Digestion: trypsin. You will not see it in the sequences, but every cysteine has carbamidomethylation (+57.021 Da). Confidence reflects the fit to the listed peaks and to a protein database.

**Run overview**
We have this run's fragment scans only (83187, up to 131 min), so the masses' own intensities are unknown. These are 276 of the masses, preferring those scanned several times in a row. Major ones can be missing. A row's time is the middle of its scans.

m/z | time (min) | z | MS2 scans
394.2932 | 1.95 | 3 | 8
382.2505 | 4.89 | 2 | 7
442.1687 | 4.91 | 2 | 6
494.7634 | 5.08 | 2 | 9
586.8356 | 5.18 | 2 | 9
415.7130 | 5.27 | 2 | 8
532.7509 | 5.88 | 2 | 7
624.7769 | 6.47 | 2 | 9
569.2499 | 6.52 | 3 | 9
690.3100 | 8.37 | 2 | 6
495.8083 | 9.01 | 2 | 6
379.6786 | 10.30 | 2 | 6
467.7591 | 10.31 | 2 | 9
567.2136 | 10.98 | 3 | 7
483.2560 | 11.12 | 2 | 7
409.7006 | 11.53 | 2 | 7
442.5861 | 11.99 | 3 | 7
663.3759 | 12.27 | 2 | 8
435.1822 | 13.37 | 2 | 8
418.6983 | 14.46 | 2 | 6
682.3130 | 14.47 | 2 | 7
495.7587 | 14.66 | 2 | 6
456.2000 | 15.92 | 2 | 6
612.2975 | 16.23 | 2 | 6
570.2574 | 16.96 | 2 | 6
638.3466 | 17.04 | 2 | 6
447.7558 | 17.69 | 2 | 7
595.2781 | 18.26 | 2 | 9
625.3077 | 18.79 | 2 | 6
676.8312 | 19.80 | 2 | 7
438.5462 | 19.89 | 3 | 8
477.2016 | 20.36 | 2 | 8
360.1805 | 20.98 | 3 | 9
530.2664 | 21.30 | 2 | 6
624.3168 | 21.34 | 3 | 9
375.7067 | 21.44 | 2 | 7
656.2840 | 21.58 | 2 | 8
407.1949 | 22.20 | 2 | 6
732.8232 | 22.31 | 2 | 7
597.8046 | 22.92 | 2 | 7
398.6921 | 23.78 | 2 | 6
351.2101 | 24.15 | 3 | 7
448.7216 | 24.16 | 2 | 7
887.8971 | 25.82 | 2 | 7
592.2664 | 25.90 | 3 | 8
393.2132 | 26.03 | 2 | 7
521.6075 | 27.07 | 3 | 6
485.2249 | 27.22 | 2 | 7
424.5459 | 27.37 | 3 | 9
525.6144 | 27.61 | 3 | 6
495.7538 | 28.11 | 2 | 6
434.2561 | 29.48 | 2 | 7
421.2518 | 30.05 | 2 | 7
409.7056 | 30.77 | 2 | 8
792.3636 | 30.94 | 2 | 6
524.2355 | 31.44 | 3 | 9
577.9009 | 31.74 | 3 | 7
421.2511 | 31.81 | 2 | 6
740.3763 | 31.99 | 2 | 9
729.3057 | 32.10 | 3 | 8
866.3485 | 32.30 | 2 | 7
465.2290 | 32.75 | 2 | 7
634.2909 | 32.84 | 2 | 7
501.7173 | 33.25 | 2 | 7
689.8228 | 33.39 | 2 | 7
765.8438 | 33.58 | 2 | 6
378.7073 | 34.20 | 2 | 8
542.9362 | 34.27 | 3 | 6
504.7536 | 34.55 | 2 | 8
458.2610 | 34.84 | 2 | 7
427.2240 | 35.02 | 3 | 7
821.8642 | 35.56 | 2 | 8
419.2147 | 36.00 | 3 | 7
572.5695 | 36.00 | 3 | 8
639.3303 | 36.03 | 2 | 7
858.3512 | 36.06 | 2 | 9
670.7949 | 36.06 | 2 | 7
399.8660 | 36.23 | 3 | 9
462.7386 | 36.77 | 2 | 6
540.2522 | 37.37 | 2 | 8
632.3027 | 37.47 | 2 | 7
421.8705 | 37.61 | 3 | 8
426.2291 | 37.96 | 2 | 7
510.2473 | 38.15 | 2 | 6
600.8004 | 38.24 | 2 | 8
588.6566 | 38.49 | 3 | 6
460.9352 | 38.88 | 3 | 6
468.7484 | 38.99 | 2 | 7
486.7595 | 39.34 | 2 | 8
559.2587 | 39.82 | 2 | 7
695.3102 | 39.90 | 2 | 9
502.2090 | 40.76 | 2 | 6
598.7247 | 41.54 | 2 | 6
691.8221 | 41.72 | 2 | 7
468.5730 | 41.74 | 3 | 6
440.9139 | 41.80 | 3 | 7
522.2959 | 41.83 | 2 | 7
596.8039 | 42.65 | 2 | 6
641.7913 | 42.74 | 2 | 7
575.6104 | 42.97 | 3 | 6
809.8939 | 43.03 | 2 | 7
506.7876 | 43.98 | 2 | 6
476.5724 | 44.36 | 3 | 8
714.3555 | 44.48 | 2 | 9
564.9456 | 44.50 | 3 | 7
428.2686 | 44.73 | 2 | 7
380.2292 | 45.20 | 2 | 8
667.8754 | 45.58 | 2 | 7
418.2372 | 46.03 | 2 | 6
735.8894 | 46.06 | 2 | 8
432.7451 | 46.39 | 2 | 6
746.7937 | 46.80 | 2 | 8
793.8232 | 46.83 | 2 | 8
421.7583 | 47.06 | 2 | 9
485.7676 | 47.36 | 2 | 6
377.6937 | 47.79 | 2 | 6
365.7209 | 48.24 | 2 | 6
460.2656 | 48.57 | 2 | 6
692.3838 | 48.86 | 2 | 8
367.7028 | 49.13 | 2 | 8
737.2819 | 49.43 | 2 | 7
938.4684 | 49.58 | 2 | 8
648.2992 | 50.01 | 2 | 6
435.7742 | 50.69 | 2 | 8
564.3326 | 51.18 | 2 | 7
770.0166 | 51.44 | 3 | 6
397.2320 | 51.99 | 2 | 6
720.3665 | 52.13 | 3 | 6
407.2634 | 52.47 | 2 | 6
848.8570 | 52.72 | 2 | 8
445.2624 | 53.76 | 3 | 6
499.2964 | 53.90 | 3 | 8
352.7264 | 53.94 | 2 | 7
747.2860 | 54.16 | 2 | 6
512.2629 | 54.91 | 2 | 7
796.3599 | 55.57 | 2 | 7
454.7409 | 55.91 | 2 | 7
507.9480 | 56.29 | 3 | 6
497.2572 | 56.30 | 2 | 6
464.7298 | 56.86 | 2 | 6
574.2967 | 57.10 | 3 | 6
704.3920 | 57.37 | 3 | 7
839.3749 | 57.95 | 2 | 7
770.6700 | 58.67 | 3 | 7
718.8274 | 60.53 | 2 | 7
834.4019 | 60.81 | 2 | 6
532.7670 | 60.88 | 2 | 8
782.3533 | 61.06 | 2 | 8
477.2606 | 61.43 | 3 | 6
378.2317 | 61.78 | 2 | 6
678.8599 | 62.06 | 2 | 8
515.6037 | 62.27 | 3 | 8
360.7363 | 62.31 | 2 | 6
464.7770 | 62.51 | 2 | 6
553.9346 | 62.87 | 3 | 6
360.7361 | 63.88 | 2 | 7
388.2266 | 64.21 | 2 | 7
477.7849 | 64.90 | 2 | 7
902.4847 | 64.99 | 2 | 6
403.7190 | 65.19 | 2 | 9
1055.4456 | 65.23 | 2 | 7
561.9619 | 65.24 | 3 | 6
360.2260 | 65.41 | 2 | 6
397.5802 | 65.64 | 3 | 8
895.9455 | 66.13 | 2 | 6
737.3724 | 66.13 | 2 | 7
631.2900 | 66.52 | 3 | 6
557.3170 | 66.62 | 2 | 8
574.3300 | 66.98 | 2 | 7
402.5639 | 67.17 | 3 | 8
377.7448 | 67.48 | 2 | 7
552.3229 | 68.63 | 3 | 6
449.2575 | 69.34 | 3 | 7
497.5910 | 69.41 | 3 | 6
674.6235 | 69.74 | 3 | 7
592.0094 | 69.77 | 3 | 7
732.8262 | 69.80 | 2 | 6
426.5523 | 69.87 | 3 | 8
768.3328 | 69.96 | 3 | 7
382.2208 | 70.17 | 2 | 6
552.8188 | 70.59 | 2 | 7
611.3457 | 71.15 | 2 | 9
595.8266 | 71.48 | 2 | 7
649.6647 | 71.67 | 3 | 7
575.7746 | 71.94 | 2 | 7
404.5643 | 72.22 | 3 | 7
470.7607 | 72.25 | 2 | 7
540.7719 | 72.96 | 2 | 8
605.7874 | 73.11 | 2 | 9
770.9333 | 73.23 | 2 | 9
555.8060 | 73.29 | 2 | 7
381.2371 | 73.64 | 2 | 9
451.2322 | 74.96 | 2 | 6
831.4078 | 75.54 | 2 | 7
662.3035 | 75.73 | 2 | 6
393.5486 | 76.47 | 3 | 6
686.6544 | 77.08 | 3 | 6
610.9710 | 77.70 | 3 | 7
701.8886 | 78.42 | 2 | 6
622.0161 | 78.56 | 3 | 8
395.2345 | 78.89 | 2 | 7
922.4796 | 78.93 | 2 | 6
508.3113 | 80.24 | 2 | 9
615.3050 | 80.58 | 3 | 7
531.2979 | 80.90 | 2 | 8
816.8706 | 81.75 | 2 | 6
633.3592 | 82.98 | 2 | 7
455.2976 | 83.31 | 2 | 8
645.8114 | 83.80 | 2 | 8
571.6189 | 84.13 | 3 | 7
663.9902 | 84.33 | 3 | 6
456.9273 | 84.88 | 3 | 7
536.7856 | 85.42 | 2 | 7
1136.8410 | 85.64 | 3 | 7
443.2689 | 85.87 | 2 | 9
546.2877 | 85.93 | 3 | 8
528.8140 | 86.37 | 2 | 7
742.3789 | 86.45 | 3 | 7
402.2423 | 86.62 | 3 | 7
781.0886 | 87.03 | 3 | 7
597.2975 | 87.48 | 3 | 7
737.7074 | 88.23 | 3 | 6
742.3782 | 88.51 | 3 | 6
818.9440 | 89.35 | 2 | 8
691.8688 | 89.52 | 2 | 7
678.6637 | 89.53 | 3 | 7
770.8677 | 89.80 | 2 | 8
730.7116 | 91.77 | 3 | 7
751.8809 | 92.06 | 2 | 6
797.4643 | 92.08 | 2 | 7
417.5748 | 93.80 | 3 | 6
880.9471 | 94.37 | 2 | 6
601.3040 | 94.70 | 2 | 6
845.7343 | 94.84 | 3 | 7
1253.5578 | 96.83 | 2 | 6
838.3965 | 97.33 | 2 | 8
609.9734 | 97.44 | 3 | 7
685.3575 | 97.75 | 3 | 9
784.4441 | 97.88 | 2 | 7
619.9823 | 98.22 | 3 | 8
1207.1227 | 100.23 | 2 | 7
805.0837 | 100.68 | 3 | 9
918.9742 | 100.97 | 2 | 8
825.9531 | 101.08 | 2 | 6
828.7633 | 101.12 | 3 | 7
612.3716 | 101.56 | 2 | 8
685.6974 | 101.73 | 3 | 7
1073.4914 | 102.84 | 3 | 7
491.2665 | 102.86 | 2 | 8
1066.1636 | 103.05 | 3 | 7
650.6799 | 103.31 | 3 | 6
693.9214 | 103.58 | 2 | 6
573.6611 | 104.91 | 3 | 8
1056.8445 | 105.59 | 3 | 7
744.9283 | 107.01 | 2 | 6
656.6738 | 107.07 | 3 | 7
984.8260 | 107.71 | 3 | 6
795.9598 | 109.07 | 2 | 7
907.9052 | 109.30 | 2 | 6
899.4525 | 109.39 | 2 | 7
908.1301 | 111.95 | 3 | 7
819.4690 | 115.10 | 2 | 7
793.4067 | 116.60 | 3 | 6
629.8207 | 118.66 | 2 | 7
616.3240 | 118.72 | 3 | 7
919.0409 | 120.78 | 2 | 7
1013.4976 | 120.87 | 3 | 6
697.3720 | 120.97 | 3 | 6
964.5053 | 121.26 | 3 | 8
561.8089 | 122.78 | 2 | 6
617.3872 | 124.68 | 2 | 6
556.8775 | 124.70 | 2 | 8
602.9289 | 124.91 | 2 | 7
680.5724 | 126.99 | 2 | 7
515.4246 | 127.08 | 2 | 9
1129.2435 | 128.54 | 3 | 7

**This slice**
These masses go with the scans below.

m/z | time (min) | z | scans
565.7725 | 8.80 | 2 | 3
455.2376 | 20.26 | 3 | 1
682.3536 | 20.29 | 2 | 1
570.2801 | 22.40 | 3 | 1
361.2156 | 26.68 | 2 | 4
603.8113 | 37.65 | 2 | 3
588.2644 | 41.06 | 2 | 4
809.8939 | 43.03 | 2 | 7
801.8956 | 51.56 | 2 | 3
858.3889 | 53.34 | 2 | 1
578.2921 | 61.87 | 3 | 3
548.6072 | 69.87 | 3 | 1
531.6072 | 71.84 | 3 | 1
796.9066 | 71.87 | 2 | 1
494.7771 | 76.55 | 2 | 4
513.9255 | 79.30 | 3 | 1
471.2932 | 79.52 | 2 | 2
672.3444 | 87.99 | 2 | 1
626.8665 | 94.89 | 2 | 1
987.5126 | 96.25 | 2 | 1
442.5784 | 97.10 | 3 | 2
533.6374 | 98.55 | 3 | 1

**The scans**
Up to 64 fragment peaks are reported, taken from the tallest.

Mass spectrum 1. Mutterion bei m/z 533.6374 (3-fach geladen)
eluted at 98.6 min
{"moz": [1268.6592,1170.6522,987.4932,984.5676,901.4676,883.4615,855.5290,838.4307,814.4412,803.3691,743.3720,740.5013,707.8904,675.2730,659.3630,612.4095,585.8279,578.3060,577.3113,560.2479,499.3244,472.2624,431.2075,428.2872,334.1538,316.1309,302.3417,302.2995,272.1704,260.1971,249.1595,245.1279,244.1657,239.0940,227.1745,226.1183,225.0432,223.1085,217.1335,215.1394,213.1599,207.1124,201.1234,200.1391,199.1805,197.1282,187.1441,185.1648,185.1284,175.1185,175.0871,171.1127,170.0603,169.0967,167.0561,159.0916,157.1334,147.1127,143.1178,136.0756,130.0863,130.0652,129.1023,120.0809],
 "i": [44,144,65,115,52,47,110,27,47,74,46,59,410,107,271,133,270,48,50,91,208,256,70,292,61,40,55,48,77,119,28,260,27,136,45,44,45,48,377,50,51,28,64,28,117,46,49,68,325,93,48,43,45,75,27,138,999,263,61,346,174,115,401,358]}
Candidate sequences:
1. ALPFWEDKIAPALK, 0.99
Ion assignments: a2+ 157.1334, y12++ 707.8904, y1-H2O+ 129.1023, internal PF-CO 217.1335, imm F 120.0809, b2+ 185.1284, y4+ 428.2872, y11++ 659.3630, y10++ 585.8279, y1+ 147.1127, internal PF 245.1279, y12+++ 472.2624, y5+ 499.3244, y1-NH3+ 130.0863, y10+ 1170.6522, imm W 159.0916, y6+ 612.4095, y2+ 260.1971, y9+ 984.5676, y8+ 855.5290, internal PFWED 675.2730, internal PFWE 560.2479, internal AP 169.0967, internal PFWEDK 803.3691, internal PFW 431.2075, b8+ 987.4932, internal FW 334.1538, y7+ 740.5013, b10-H2O++ 577.3113, b11+ 1268.6592, internal WE 316.1309

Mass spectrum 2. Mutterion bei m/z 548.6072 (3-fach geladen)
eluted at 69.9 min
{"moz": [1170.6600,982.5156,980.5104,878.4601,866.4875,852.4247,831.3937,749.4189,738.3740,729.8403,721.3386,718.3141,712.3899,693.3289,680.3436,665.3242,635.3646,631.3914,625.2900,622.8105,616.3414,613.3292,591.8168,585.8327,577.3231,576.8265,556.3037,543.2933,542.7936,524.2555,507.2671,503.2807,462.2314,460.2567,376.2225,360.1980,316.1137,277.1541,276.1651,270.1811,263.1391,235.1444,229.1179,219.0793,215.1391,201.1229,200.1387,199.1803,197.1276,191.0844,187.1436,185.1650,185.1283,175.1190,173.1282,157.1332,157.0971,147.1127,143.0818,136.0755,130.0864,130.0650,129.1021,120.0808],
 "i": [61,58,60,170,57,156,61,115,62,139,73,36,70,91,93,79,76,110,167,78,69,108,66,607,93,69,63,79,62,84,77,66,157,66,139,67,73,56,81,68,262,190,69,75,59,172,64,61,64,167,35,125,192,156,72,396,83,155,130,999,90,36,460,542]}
Candidate sequences:
1. ALEDAYKNLYGETR with an M+1 precursor, 0.99
Ion assignments: imm Y 136.0755, a2+ 157.1332, b2+ 185.1283, y5+ 625.2900, y4+ 462.2314, y1+ 175.1190, y7+ 852.4247, y12++ 729.8403, y2+ 276.1651, y11++ 665.3242, internal EDA 316.1137, y6-NH3+ 721.3386, y6+ 738.3740, y8+ 980.5104

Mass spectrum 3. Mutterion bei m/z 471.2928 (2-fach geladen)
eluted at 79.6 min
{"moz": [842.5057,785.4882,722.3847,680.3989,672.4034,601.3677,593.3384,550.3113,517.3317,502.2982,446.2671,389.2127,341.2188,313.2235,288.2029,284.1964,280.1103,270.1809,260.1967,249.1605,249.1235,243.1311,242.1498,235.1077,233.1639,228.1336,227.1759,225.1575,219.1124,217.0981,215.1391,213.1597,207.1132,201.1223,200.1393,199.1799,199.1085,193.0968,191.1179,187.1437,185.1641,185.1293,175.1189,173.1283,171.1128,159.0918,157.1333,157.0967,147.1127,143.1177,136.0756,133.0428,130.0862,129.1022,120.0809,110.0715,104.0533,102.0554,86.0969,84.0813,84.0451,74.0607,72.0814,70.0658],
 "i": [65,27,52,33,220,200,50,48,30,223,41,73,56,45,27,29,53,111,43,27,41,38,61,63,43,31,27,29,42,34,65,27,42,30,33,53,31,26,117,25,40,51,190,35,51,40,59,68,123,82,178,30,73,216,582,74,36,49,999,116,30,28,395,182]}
Candidate sequences:
1. VGLAVLVDR, 0.99
Ion assignments: imm L/I 86.0969, imm V 72.0814, y4+ 502.2982, y6+ 672.4034, a2+ 129.1022, y5+ 601.3677, y1+ 175.1189, b3+ 270.1809, internal GL-CO 143.1177, y3+ 389.2127, b2+ 157.0967, y8+ 842.5057, internal GLA 242.1498, internal LA-CO 157.1333, b4+ 341.2188, internal LA 185.1293, internal GL 171.1128, a4+ 313.2235, internal VL-CO 185.1641, internal LAV 284.1964, internal VL 213.1597, y7+ 785.4882

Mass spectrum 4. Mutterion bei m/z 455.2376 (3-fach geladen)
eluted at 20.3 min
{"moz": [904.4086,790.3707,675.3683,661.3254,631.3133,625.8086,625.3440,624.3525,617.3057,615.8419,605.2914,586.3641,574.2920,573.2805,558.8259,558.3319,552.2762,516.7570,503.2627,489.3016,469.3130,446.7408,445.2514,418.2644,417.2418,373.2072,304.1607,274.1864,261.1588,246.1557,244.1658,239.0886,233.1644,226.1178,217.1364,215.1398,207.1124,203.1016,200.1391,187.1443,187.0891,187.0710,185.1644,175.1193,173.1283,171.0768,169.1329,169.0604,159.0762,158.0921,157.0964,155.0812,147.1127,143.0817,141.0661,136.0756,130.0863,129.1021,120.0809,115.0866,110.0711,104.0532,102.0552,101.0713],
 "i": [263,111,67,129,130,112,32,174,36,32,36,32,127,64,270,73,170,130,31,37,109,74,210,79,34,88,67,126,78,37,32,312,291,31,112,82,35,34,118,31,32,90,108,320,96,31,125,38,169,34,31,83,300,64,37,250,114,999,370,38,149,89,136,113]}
Candidate sequences:
1. LFAKNESEAQAR, 0.99
Ion assignments: imm F 120.0809, y1+ 175.1193, a2+ 233.1644, y8+ 904.4086, y4+ 445.2514, y10++ 552.2762, imm E 102.0552, y9++ 516.7570, y6+ 661.3254, y5+ 574.2920, imm Q 101.0713, y11++ 625.8086, y7+ 790.3707, b2+ 261.1588, y2+ 246.1557, y1-NH3+ 158.0921

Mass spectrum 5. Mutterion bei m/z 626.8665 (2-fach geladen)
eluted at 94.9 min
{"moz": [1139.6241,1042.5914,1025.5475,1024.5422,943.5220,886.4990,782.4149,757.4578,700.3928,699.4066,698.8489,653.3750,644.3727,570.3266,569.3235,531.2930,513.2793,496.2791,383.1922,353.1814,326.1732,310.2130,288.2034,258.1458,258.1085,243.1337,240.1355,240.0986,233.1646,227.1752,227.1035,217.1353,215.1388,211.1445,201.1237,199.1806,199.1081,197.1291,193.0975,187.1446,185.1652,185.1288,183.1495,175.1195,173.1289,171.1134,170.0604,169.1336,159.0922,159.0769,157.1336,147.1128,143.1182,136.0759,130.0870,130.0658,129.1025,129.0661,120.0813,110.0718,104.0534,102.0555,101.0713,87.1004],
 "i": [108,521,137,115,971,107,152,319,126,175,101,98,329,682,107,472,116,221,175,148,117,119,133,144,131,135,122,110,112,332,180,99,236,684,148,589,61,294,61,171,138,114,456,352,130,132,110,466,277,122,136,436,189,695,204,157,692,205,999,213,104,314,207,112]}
Candidate sequences:
1. LPVGEIIGEAVR, 0.99
Ion assignments: y9+ 943.5220, b2+ 211.1445, y11++ 570.3266, y10+ 1042.5914, y5+ 531.2930, a2+ 183.1495, y1+ 175.1195, y6+ 644.3727, y7+ 757.4578, imm E 102.0555, b5+ 496.2791, internal PVGE 383.1922, internal GEA 258.1085, b3+ 310.2130, y5-H2O+ 513.2793, internal GEA-H2O 240.0986, y8+ 886.4990

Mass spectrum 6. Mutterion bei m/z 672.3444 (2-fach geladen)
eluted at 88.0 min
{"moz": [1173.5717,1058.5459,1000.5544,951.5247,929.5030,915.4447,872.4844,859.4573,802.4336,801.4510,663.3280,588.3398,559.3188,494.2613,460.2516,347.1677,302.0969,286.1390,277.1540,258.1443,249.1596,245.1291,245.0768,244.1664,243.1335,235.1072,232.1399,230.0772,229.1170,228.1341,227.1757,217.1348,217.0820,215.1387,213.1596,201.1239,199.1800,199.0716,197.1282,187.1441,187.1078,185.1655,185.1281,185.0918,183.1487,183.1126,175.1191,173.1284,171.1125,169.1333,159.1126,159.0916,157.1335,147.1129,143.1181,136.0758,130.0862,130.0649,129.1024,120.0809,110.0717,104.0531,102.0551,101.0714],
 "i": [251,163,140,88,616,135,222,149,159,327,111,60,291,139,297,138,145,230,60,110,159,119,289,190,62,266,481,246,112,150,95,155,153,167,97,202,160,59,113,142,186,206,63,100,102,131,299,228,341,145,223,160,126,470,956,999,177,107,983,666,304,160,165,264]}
Candidate sequences:
1. GIDEGAELVLDGR, 0.99
Ion assignments: a2+ 143.1181, y9+ 929.5030, y2+ 232.1399, b2+ 171.1125, y7+ 801.4510, y1+ 175.1191, y4+ 460.2516, y5+ 559.3188, y11+ 1173.5717, b3+ 286.1390, y8+ 872.4844, imm E 102.0551, y10+ 1058.5459, internal DEG 302.0969, y3+ 347.1677, a3+ 258.1443

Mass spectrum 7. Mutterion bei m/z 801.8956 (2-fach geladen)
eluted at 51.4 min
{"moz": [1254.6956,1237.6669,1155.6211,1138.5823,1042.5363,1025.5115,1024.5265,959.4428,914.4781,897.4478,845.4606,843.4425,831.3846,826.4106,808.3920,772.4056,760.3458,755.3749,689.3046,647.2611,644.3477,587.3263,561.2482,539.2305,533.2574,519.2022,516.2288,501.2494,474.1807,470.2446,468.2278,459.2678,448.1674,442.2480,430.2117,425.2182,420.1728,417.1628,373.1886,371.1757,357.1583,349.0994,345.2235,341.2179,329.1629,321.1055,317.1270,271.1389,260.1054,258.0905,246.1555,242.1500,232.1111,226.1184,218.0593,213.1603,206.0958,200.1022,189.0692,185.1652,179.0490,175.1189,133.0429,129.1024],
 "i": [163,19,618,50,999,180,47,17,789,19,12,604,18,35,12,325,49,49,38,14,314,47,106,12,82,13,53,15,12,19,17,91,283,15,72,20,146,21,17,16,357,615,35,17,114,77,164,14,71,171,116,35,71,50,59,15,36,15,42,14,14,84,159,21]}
Candidate sequences:
1. MGCVIQAAQGQNVAR, 0.99
Ion assignments: y10+ 1042.5363, y9+ 914.4781, y11+ 1155.6211, b3+ 349.0994, y8+ 843.4425, y7+ 772.4056, y6+ 644.3477, b4+ 448.1674, y10-NH3+ 1025.5115, internal GCV 317.1270, y12+ 1254.6956, imm C(cam) 133.0429, a4+ 420.1728, y2+ 246.1555, b5+ 561.2482, y4+ 459.2678, y1+ 175.1189, a5+ 533.2574, a3+ 321.1055, internal GCVI 430.2117, internal CV 260.1054, internal CV-CO 232.1111, internal GC 218.0593, y7-NH3+ 755.3749, b7+ 760.3458, y5+ 587.3263, b2+ 189.0692, b6+ 689.3046, y3+ 345.2235, y8-NH3+ 826.4106, internal IQ 242.1500, y12-NH3+ 1237.6669, y9-NH3+ 897.4478, b8+ 831.3846, b9+ 959.4428, internal CVI 373.1886, internal VIQ 341.2179, internal QA 200.1022, internal CVIQ 501.2494, internal VI 213.1603, internal QAA 271.1389, internal VI-CO 185.1652

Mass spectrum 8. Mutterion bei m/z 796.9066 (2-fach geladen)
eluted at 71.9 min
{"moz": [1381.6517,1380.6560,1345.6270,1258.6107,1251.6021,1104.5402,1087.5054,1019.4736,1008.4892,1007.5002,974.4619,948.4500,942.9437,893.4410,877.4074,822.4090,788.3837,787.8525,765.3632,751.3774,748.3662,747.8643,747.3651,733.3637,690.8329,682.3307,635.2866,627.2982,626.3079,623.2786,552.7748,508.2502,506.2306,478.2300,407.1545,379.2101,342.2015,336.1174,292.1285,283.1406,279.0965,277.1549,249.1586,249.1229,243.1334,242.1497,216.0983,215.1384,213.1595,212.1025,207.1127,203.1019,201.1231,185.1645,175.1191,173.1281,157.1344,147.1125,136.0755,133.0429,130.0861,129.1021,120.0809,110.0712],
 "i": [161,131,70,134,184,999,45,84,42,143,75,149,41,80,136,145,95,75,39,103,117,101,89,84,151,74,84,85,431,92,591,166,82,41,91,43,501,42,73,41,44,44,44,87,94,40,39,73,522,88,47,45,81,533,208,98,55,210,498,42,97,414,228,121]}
Candidate sequences:
1. VIEFPNAAKDEFGR, 0.99
Ion assignments: y10+ 1104.5402, y10++ 552.7748, a2+ 185.1645, b2+ 213.1595, b3+ 342.2015, y11++ 626.3079, imm F 120.0809, y1+ 175.1191, y11+ 1251.6021, y4+ 508.2502, y12+ iso1 1381.6517, y12++ 690.8329, y7+ 822.4090, y9+ 1007.5002, y12+ 1380.6560, y13++ iso2 748.3662, y6+ 751.3774, y13++ iso1 747.8643, precursor-NH3++ 788.3837, internal IE 243.1334, y5+ 623.2786, y13++ 747.3651, internal PN 212.1025, y6-H2O+ 733.3637, y8+ 893.4410, internal IE-CO 215.1384, y10-NH3+ 1087.5054, y3+ 379.2101, internal PNA 283.1406

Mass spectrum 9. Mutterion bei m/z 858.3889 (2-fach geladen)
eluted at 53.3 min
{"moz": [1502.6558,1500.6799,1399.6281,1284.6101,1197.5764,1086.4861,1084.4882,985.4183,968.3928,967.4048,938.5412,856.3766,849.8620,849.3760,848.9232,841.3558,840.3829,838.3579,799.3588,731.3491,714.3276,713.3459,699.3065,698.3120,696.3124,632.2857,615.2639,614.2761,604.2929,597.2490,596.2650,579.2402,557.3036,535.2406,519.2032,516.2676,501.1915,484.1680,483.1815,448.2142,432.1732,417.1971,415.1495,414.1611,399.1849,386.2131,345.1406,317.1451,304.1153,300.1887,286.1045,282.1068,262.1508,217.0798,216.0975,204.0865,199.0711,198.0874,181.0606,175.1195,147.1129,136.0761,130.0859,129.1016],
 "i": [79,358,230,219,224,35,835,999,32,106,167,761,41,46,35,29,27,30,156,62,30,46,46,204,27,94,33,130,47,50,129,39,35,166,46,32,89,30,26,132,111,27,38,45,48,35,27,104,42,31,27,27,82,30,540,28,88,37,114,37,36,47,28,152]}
Candidate sequences:
1. SQTDSLVEGTYSGERS, 0.99
Ion assignments: y9+ 985.4183, y10+ 1084.4882, y8+ 856.3766, b2+ 216.0975, y14+ 1500.6799, y13+ 1399.6281, y11+ 1197.5764, y12+ 1284.6101, y6+ 698.3120, y5+ 535.2406, y7+ 799.3588, y4+ 448.2142, b6-H2O+ 614.2761, b4+ 432.1732, y9-H2O+ 967.4048, b3+ 317.1451, b6+ 632.2857, b5-H2O+ 501.1915, b2-NH3+ 199.0711, y2+ 262.1508, b7+ 731.3491, imm Y 136.0761, a6+ 604.2929, b7-H2O+ 713.3459, precursor-H2O++ 849.3760, b5+ 519.2032, b4-H2O+ 414.1611, internal TDS 304.1153, b4-NH3+ 415.1495, b2-H2O+ 198.0874, b6-NH3+ 615.2639, y9-NH3+ 968.3928, internal SLV 300.1887, b7-NH3+ 714.3276, internal TD 217.0798, y8-H2O+ 838.3579, internal TDS-H2O 286.1045, internal TDSL 417.1971, internal QTD 345.1406

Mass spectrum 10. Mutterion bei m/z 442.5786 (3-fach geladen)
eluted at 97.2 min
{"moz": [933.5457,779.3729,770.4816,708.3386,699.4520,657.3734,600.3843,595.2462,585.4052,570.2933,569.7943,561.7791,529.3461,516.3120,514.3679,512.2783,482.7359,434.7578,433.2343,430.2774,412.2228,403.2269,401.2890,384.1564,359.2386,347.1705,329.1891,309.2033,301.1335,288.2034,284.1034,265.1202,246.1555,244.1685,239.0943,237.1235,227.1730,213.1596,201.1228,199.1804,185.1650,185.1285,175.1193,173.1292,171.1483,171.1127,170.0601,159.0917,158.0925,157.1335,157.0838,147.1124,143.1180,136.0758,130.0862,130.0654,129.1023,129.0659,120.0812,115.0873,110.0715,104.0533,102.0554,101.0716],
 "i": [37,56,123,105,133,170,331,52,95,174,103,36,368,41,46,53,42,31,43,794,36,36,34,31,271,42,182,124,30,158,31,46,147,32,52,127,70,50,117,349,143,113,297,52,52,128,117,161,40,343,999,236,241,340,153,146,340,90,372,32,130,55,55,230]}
Candidate sequences:
1. GATYYGIAVALAR, 0.99
Ion assignments: y4+ 430.2774, y5+ 529.3461, imm Y 136.0758, y6+ 600.3843, y1+ 175.1193, y3+ 359.2386, a2+ 101.0716, y2+ 246.1555, y8+ 770.4816, b7-H2O+ 708.3386, b2+ 129.0659, b8-H2O+ 779.3729, b6-H2O+ 595.2462, y1-NH3+ 158.0925, y9+ 933.5457, internal YYG 384.1564

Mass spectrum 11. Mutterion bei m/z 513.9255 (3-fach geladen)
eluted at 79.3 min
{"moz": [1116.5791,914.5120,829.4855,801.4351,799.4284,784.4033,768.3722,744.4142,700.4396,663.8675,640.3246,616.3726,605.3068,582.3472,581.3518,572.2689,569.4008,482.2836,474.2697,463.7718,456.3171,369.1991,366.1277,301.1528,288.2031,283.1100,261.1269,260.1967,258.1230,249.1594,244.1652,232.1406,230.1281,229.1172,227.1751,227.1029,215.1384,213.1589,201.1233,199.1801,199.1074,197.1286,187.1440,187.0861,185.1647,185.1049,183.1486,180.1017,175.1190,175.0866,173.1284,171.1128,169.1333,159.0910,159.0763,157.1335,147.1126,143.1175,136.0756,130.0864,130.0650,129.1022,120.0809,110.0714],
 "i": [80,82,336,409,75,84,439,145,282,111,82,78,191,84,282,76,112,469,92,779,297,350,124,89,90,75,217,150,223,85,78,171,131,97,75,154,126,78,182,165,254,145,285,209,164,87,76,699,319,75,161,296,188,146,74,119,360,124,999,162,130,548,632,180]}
Candidate sequences:
1. LM[+15.9949]YSDLGYVIHGR, 0.99
Ion assignments: imm Y 136.0756, y4+ 482.2836, y7+ 801.4351, y3+ 369.1991, y1+ 175.1190, y5+ 581.3518, b2+ 261.1269, imm H 110.0714, y2+ 232.1406, b2-CH4SO+ 197.1286, y6+ 744.4142, internal YSD 366.1277, y3++ 185.1049, y7-NH3+ 784.4033, y8+ 914.5120, y11++ 640.3246, y10+ 1116.5791

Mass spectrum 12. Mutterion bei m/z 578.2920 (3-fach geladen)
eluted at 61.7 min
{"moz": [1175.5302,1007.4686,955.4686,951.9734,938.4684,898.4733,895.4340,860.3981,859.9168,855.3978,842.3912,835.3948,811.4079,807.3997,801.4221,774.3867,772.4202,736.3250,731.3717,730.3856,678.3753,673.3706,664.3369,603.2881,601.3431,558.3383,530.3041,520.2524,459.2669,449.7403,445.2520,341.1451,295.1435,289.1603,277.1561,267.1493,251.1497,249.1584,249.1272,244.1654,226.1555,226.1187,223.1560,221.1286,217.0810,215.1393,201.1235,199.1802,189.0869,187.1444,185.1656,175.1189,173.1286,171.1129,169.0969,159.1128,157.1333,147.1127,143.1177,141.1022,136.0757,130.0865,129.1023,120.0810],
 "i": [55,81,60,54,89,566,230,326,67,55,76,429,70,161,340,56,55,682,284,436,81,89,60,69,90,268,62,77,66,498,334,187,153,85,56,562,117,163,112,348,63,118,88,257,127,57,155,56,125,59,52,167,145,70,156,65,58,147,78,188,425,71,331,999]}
Candidate sequences:
1. YIGADTDVPAGDIGVGGR, 0.90
Ion assignments: b7+ 736.3250, y10+ 898.4733, y10++ 449.7403, y8+ 730.3856, b8+ 835.3948, imm Y 136.0757, y9+ 801.4221, y5+ 445.2520, y6+ 558.3383, internal PAGD 341.1451, y1+ 175.1189, a2+ 249.1584, internal PAG 226.1187, y7+ 673.3706, y3+ 289.1603, b6-H2O+ 603.2881, b2+ 277.1561, b12+ 1175.5302

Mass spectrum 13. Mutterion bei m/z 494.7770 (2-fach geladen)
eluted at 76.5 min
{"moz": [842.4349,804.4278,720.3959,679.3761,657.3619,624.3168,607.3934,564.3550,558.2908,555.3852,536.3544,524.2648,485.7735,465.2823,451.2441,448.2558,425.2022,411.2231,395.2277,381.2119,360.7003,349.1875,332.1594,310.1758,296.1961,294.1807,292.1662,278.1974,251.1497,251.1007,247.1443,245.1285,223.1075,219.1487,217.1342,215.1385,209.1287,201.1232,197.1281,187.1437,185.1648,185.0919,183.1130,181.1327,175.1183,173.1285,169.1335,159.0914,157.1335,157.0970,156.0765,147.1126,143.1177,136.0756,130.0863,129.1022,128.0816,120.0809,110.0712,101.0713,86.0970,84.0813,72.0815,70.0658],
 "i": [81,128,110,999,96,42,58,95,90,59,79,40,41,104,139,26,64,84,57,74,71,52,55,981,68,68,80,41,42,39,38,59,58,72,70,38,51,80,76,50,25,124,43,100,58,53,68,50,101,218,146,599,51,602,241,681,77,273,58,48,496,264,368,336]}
Candidate sequences: unassigned

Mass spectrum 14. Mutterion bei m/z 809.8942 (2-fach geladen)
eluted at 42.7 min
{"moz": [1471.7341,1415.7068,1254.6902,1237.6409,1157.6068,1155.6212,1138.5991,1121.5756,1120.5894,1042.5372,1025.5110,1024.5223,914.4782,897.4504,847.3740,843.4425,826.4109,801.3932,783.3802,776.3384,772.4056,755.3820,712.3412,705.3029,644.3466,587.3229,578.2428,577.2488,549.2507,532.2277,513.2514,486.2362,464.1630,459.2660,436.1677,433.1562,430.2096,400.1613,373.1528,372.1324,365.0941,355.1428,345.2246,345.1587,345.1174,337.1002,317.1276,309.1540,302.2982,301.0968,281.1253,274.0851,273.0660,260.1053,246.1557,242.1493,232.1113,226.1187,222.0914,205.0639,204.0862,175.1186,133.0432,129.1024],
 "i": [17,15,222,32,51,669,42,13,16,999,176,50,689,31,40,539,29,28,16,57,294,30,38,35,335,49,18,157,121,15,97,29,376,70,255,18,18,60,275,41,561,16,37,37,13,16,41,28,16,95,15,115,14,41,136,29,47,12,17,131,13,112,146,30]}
Compared with scan 7, the neutral mass is about 16.00 Da heavier. The peaks in common include that scan's y5+, y6+, y7+, y8+, y9+, y10+, y11+ and y12+. Shifted by that mass: scan 7's b2+ to 205.0639, b3+ to 365.0941, b4+ to 464.1630, b5+ to 577.2488, b6+ to 705.3029.
Candidate sequences:
1. M[+15.9949]GCVIQAAQGQNVAR, 0.99
Ion assignments: y10+ 1042.5372, y9+ 914.4782, y11+ 1155.6212, b3+ 365.0941, y8+ 843.4425, b4+ 464.1630, y6+ 644.3466, y7+ 772.4056, a4+ 436.1677, y12+ 1254.6902, y10-NH3+ 1025.5110, b5+ 577.2488, imm C(cam) 133.0432, y2+ 246.1557, b2+ 205.0639, a5+ 549.2507, y1+ 175.1186, b5-CH4SO+ 513.2514, b3-CH4SO+ 301.0968, y4+ 459.2660, b4-CH4SO+ 400.1613, b7+ 776.3384, y5+ 587.3229, internal CV-CO 232.1113, y11-NH3+ 1138.5991, internal CV 260.1053, internal GCV 317.1276, b8+ 847.3740, b7-CH4SO+ 712.3412, y3+ 345.2246, b6+ 705.3029, y9-NH3+ 897.4504, y7-NH3+ 755.3820, y8-NH3+ 826.4109, internal IQ 242.1493, internal GCVI 430.2096, y14+ 1471.7341, b8-CH4SO+ 783.3802, a3+ 337.1002

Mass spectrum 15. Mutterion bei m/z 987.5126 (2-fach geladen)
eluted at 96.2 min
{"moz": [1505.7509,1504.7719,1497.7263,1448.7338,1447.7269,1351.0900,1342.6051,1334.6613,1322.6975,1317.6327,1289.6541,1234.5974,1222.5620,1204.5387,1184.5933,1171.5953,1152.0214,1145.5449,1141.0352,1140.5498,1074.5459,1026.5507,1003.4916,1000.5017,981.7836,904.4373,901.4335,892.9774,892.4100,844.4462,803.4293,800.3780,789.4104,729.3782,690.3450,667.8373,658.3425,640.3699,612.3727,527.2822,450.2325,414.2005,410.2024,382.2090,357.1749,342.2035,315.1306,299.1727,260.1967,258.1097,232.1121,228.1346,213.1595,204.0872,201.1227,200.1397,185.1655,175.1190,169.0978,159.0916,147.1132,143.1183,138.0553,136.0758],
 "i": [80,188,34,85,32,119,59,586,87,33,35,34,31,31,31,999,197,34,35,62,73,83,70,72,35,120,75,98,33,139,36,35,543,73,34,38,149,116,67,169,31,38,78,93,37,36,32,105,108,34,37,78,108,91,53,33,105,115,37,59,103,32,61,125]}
Candidate sequences:
1. IVEQGIYPAVDPLESTSR, 0.99
Ion assignments: y11+ 1171.5953, y12+ 1334.6613, y7+ 789.4104, y14+ 1504.7719, b5+ 527.2822, imm Y 136.0758, y8+ 904.4373, b6+ 640.3699, y1+ 175.1190, b2+ 213.1595, a2+ 185.1655, internal QGI 299.1727, y10+ 1074.5459, a6+ 612.3727, y12++ 667.8373, internal VEQG 414.2005, internal VEQ 357.1749, internal PA 169.0978, b3+ 342.2035, b7+ 803.4293, internal EQ 258.1097, y12-NH3+ 1317.6327, y13+ 1447.7269, internal EQG 315.1306, y4+ 450.2325

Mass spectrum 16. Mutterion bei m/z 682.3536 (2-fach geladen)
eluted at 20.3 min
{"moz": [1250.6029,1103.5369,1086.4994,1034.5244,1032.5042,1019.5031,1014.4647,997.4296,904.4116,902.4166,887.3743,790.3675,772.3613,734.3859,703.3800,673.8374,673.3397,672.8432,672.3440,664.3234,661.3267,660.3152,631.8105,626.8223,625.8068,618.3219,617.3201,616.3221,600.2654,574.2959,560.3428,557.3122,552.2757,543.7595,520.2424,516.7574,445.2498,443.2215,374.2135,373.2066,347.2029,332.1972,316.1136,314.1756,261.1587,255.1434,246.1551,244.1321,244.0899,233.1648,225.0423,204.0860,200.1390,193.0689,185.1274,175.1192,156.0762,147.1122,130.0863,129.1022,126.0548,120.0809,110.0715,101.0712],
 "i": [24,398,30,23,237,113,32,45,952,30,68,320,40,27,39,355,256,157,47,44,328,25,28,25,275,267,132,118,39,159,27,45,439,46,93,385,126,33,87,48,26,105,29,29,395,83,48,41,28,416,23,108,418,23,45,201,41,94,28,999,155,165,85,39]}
Same neutral mass as scan 4, in a different charge state and at about the same time. Shared peaks include scan 4's y4+, y5+, y6+, y7+, y8+, y9++, y10++ and y11++.
Candidate sequences:
1. LFAKNESEAQAR, 0.99
Ion assignments: y8+ 904.4116, y10++ 552.2757, internal AK 200.1390, a2+ 233.1648, y10+ 1103.5369, b2+ 261.1587, y9++ 516.7574, precursor-NH3++ 673.8374, y6+ 661.3267, y7+ 790.3675, y11++ 625.8068, precursor-H2O++ 673.3397, y9+ 1032.5042, y1+ 175.1192, imm F 120.0809, y5+ 574.2959, y4+ 445.2498, b3+ 332.1972, y3+ 374.2135, y8-NH3+ 887.3743, y2+ 246.1551, y10-NH3++ 543.7595, b5-NH3+ 557.3122, y7-H2O+ 772.3613, imm Q 101.0712, b6+ 703.3800, internal AKNE 443.2215, y10-NH3+ 1086.4994, b8-NH3+ 902.4166, internal NE 244.0899, y11+ 1250.6029

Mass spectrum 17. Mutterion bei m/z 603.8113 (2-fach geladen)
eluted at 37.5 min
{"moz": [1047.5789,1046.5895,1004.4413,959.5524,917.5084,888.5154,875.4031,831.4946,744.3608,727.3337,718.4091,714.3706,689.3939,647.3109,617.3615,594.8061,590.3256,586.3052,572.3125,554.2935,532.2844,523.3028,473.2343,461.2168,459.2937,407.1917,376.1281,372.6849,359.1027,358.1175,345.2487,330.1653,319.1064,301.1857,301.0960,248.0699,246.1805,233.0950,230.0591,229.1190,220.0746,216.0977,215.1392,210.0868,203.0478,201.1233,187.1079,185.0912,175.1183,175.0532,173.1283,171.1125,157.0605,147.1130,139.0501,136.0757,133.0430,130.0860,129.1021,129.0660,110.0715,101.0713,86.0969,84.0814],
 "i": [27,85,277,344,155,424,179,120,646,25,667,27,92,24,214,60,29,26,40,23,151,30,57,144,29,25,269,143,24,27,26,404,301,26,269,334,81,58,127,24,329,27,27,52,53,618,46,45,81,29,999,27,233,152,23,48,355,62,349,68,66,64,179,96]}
Candidate sequences:
1. CSAGITGTNVVK, 0.99
Ion assignments: y7+ 718.4091, y9+ 888.5154, a1+ 133.0430, y1-H2O+ 129.1021, y10+ 959.5524, b2+ 248.0699, a2+ 220.0746, b3+ 319.1064, b4+ 376.1281, b3-H2O+ 301.0960, y6+ 617.3615, imm L/I 86.0969, y1+ 147.1130, b2-H2O+ 230.0591, y8+ 831.4946, imm K-NH3 84.0814, y11+ 1046.5895, y2+ 246.1805, internal AG 129.0660, internal AG-CO 101.0713, y1-NH3+ 130.0860, precursor-H2O++ 594.8061, y4+ 459.2937, internal GI 171.1125, b4-H2O+ 358.1175, internal TN 216.0977, internal IT 215.1392, y3+ 345.2487
Probable co-eluting peptide: TVEMPDNAATR (2+), giving y1+ 175.1183, b2+ 201.1233, b3+ 330.1653, y5+ 532.2844, y6+ 647.3109, y7+ 744.3608, y8+ 875.4031, y9+ 1004.4413

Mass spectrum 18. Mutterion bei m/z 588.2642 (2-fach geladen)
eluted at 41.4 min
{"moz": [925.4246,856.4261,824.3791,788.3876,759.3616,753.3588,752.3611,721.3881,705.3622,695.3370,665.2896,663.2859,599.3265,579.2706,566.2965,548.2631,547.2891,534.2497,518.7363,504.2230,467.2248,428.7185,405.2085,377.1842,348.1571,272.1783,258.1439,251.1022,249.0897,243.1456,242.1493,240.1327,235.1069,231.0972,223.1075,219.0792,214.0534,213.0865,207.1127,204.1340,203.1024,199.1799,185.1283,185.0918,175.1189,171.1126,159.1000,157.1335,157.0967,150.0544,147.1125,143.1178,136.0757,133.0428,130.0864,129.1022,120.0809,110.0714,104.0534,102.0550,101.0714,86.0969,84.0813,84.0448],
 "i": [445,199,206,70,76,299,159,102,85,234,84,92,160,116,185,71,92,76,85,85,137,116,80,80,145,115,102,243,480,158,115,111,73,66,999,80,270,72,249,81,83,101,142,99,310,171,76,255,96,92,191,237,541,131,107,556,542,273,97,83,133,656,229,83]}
Candidate sequences:
1. SYTEEVYER, 0.99
Ion assignments: a2+ 223.1075, imm Y 136.0757, y7+ 925.4246, y1+ 175.1189, b2+ 251.1022, y5+ 695.3370, y6+ 824.3791, y4+ 566.2965, y3+ 467.2248, imm E-H2O 84.0448, imm E 102.0550

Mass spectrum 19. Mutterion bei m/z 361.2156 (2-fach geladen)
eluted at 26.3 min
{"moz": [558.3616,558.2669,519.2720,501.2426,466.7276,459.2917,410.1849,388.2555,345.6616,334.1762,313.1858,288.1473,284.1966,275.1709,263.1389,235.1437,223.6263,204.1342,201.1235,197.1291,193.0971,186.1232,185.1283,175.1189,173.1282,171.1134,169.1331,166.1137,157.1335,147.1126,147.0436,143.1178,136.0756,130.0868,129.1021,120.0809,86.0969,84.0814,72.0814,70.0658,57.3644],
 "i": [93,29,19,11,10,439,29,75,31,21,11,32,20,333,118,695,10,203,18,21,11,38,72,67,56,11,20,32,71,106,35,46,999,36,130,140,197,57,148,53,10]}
Candidate sequences:
1. YVAIAGK, 0.99
Ion assignments: imm Y 136.0756, a2+ 235.1437, y5+ 459.2917, y3+ 275.1709, y2+ 204.1342, imm L/I 86.0969, imm V 72.0814, y1-H2O+ 129.1021, b2+ 263.1389, y1+ 147.1126, y6+ 558.3616, y4+ 388.2555, internal AI 185.1283, internal AI-CO 157.1335, imm K-NH3 84.0814, internal VA-CO 143.1178, y2-H2O+ 186.1232, y1-NH3+ 130.0868, b3+ 334.1762, internal VAI 284.1966, internal VA 171.1134, internal AIAG 313.1858

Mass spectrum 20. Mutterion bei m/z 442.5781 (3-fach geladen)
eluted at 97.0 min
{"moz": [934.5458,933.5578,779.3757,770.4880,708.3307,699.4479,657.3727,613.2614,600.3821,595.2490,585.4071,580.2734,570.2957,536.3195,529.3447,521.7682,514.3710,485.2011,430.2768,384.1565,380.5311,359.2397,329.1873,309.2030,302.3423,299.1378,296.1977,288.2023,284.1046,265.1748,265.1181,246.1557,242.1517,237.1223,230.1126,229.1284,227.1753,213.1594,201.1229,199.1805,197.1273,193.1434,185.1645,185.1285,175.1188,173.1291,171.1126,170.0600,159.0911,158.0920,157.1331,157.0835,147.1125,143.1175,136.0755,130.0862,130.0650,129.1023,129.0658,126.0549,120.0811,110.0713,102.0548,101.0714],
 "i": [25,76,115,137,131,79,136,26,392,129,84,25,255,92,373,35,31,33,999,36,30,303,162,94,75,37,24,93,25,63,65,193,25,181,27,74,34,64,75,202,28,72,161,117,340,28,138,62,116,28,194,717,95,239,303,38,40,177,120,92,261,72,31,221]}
Same precursor as scan 10 and at about the same time. The peaks in common include that scan's y1+, y2+, y3+, y4+, y5+, y6+, y8+ and y9+.
Candidate sequences:
1. GATYYGIAVALAR, 0.99
Ion assignments: y4+ 430.2768, y6+ 600.3821, y5+ 529.3447, y1+ 175.1188, y3+ 359.2397, imm Y 136.0755, internal GI-CO 143.1175, a2+ 101.0714, internal IA-CO 157.1331, y2+ 246.1557, internal TY-CO 237.1223, internal GI 171.1126, y8+ 770.4880, b7-H2O+ 708.3307, b6-H2O+ 595.2490, b2+ 129.0658, internal IA 185.1285, b8-H2O+ 779.3757, y9+ 933.5578, y2-NH3+ 229.1284, internal TY 265.1181, y5++ 265.1748, internal YYG 384.1565, internal TYYG 485.2011, y1-NH3+ 158.0920, b3+ 230.1126, b6+ 613.2614, internal GIA 242.1517

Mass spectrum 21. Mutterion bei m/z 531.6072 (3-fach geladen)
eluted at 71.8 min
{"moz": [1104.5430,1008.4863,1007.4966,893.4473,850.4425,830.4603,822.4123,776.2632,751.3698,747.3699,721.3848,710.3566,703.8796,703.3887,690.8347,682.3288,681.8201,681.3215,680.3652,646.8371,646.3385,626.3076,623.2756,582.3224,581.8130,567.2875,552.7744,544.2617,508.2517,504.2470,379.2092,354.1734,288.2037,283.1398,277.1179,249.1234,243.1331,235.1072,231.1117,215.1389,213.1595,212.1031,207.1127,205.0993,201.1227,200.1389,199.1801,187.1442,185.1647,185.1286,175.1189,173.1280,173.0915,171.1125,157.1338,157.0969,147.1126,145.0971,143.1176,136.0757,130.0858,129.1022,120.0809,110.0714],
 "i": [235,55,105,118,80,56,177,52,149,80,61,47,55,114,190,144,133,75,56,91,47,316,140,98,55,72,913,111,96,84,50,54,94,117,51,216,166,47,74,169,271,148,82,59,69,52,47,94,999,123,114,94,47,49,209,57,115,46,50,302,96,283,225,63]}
The same neutral mass as scan 8, in a different charge state and at about the same time. The peaks in common include scan 8's y7+, y8+, y9+, y10+, y10++, y11++, y12++ and y13++.
Candidate sequences:
1. VIEFPNAAKDEFGR, 0.99
Ion assignments: a2+ 185.1647, y10++ 552.7744, y11++ 626.3076, b2+ 213.1595, y10+ 1104.5430, imm F 120.0809, internal EF-CO 249.1234, y12++ 690.8347, y7+ 822.4123, internal IE-CO 215.1389, internal IE 243.1331, y6+ 751.3698, internal PN 212.1031, y12-NH3++ 682.3288, y5+ 623.2756, y12-H2O++ 681.8201, y8+ 893.4473, internal PNA 283.1398, y1+ 175.1189, y10-NH3++ 544.2617, y9+ 1007.4966, y4+ 508.2517, y9++ 504.2470, y13++ 747.3699, internal AK 200.1389, internal EF 277.1179, y3+ 379.2092

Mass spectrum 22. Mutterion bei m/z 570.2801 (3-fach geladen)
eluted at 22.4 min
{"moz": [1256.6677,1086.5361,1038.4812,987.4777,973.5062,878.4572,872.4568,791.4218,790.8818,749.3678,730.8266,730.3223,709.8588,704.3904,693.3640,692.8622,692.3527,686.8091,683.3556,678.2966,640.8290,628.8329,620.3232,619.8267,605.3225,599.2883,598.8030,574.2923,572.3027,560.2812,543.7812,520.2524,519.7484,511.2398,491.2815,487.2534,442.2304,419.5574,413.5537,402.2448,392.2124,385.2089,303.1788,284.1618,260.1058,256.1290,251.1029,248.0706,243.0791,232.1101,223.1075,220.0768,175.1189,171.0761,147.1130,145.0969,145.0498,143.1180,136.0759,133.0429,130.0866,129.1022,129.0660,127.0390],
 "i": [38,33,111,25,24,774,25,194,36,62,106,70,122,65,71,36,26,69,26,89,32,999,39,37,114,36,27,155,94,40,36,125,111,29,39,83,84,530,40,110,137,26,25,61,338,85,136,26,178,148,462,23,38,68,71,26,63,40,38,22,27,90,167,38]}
Candidate sequences:
1. LETDLVCSSVNVGSTK, 0.90
Ion assignments: y9+ 878.4572, y8+ 791.4218, y4+ 392.2124, y10++ iso1 520.2524, y6+ 605.3225, y10++ 519.7484, y10+ 1038.4812, y1-H2O+ 129.1022, y1+ 147.1130, y7+ 704.3904, y11-H2O++ 560.2812, y5+ 491.2815, y10-NH3++ 511.2398, y1-NH3+ 130.0866, imm C(cam) 133.0429

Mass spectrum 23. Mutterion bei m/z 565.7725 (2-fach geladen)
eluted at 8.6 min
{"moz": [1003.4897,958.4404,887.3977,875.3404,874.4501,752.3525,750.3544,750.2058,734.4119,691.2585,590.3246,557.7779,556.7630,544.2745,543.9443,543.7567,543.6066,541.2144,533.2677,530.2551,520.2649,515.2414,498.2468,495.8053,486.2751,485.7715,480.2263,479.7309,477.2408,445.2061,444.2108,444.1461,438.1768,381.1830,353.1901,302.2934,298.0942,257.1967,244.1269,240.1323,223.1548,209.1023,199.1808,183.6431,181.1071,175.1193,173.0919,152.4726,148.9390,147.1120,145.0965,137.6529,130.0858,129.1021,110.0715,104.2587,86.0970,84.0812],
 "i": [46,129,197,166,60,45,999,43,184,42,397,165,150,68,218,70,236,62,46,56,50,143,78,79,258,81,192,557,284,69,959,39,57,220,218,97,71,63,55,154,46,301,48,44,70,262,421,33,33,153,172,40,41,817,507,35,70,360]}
Candidate sequences:
1. TAAHCISNTR, 0.99
Ion assignments: y6+ 750.3544, y7++ 444.2108, y8++ 479.7309, imm H 110.0715, b2+ 173.0919, y5+ 590.3246, internal AH 209.1023, y4+ 477.2408, y1+ 175.1193, b4+ 381.1830, a4+ 353.1901, y7+ 887.3977, a2+ 145.0965, precursor-H2O++ 556.7630, y9++ 515.2414, y8+ 958.4404, internal HC 298.0942, internal AH-CO 181.1071, imm L/I 86.0970, b5+ 541.2144, b3+ 244.1269

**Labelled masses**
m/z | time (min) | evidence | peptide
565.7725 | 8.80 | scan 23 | TAAHCISNTR
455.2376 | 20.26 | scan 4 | LFAKNESEAQAR
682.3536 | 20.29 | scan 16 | LFAKNESEAQAR
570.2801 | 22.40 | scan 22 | LETDLVCSSVNVGSTK
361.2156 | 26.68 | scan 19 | YVAIAGK
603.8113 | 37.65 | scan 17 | CSAGITGTNVVK
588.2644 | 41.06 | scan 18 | SYTEEVYER
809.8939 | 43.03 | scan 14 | M[+15.9949]GCVIQAAQGQNVAR
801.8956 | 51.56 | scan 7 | MGCVIQAAQGQNVAR
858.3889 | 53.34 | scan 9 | SQTDSLVEGTYSGERS
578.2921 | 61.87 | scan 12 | YIGADTDVPAGDIGVGGR
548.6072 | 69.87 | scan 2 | ALEDAYKNLYGETR with an M+1 precursor
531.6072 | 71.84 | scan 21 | VIEFPNAAKDEFGR
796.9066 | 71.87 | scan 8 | VIEFPNAAKDEFGR
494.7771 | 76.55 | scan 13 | no label
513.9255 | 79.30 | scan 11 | LM[+15.9949]YSDLGYVIHGR
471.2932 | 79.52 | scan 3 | VGLAVLVDR
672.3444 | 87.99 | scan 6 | GIDEGAELVLDGR
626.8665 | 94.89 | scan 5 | LPVGEIIGEAVR
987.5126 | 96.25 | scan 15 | IVEQGIYPAVDPLESTSR
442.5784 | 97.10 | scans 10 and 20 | GATYYGIAVALAR
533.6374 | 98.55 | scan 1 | ALPFWEDKIAPALK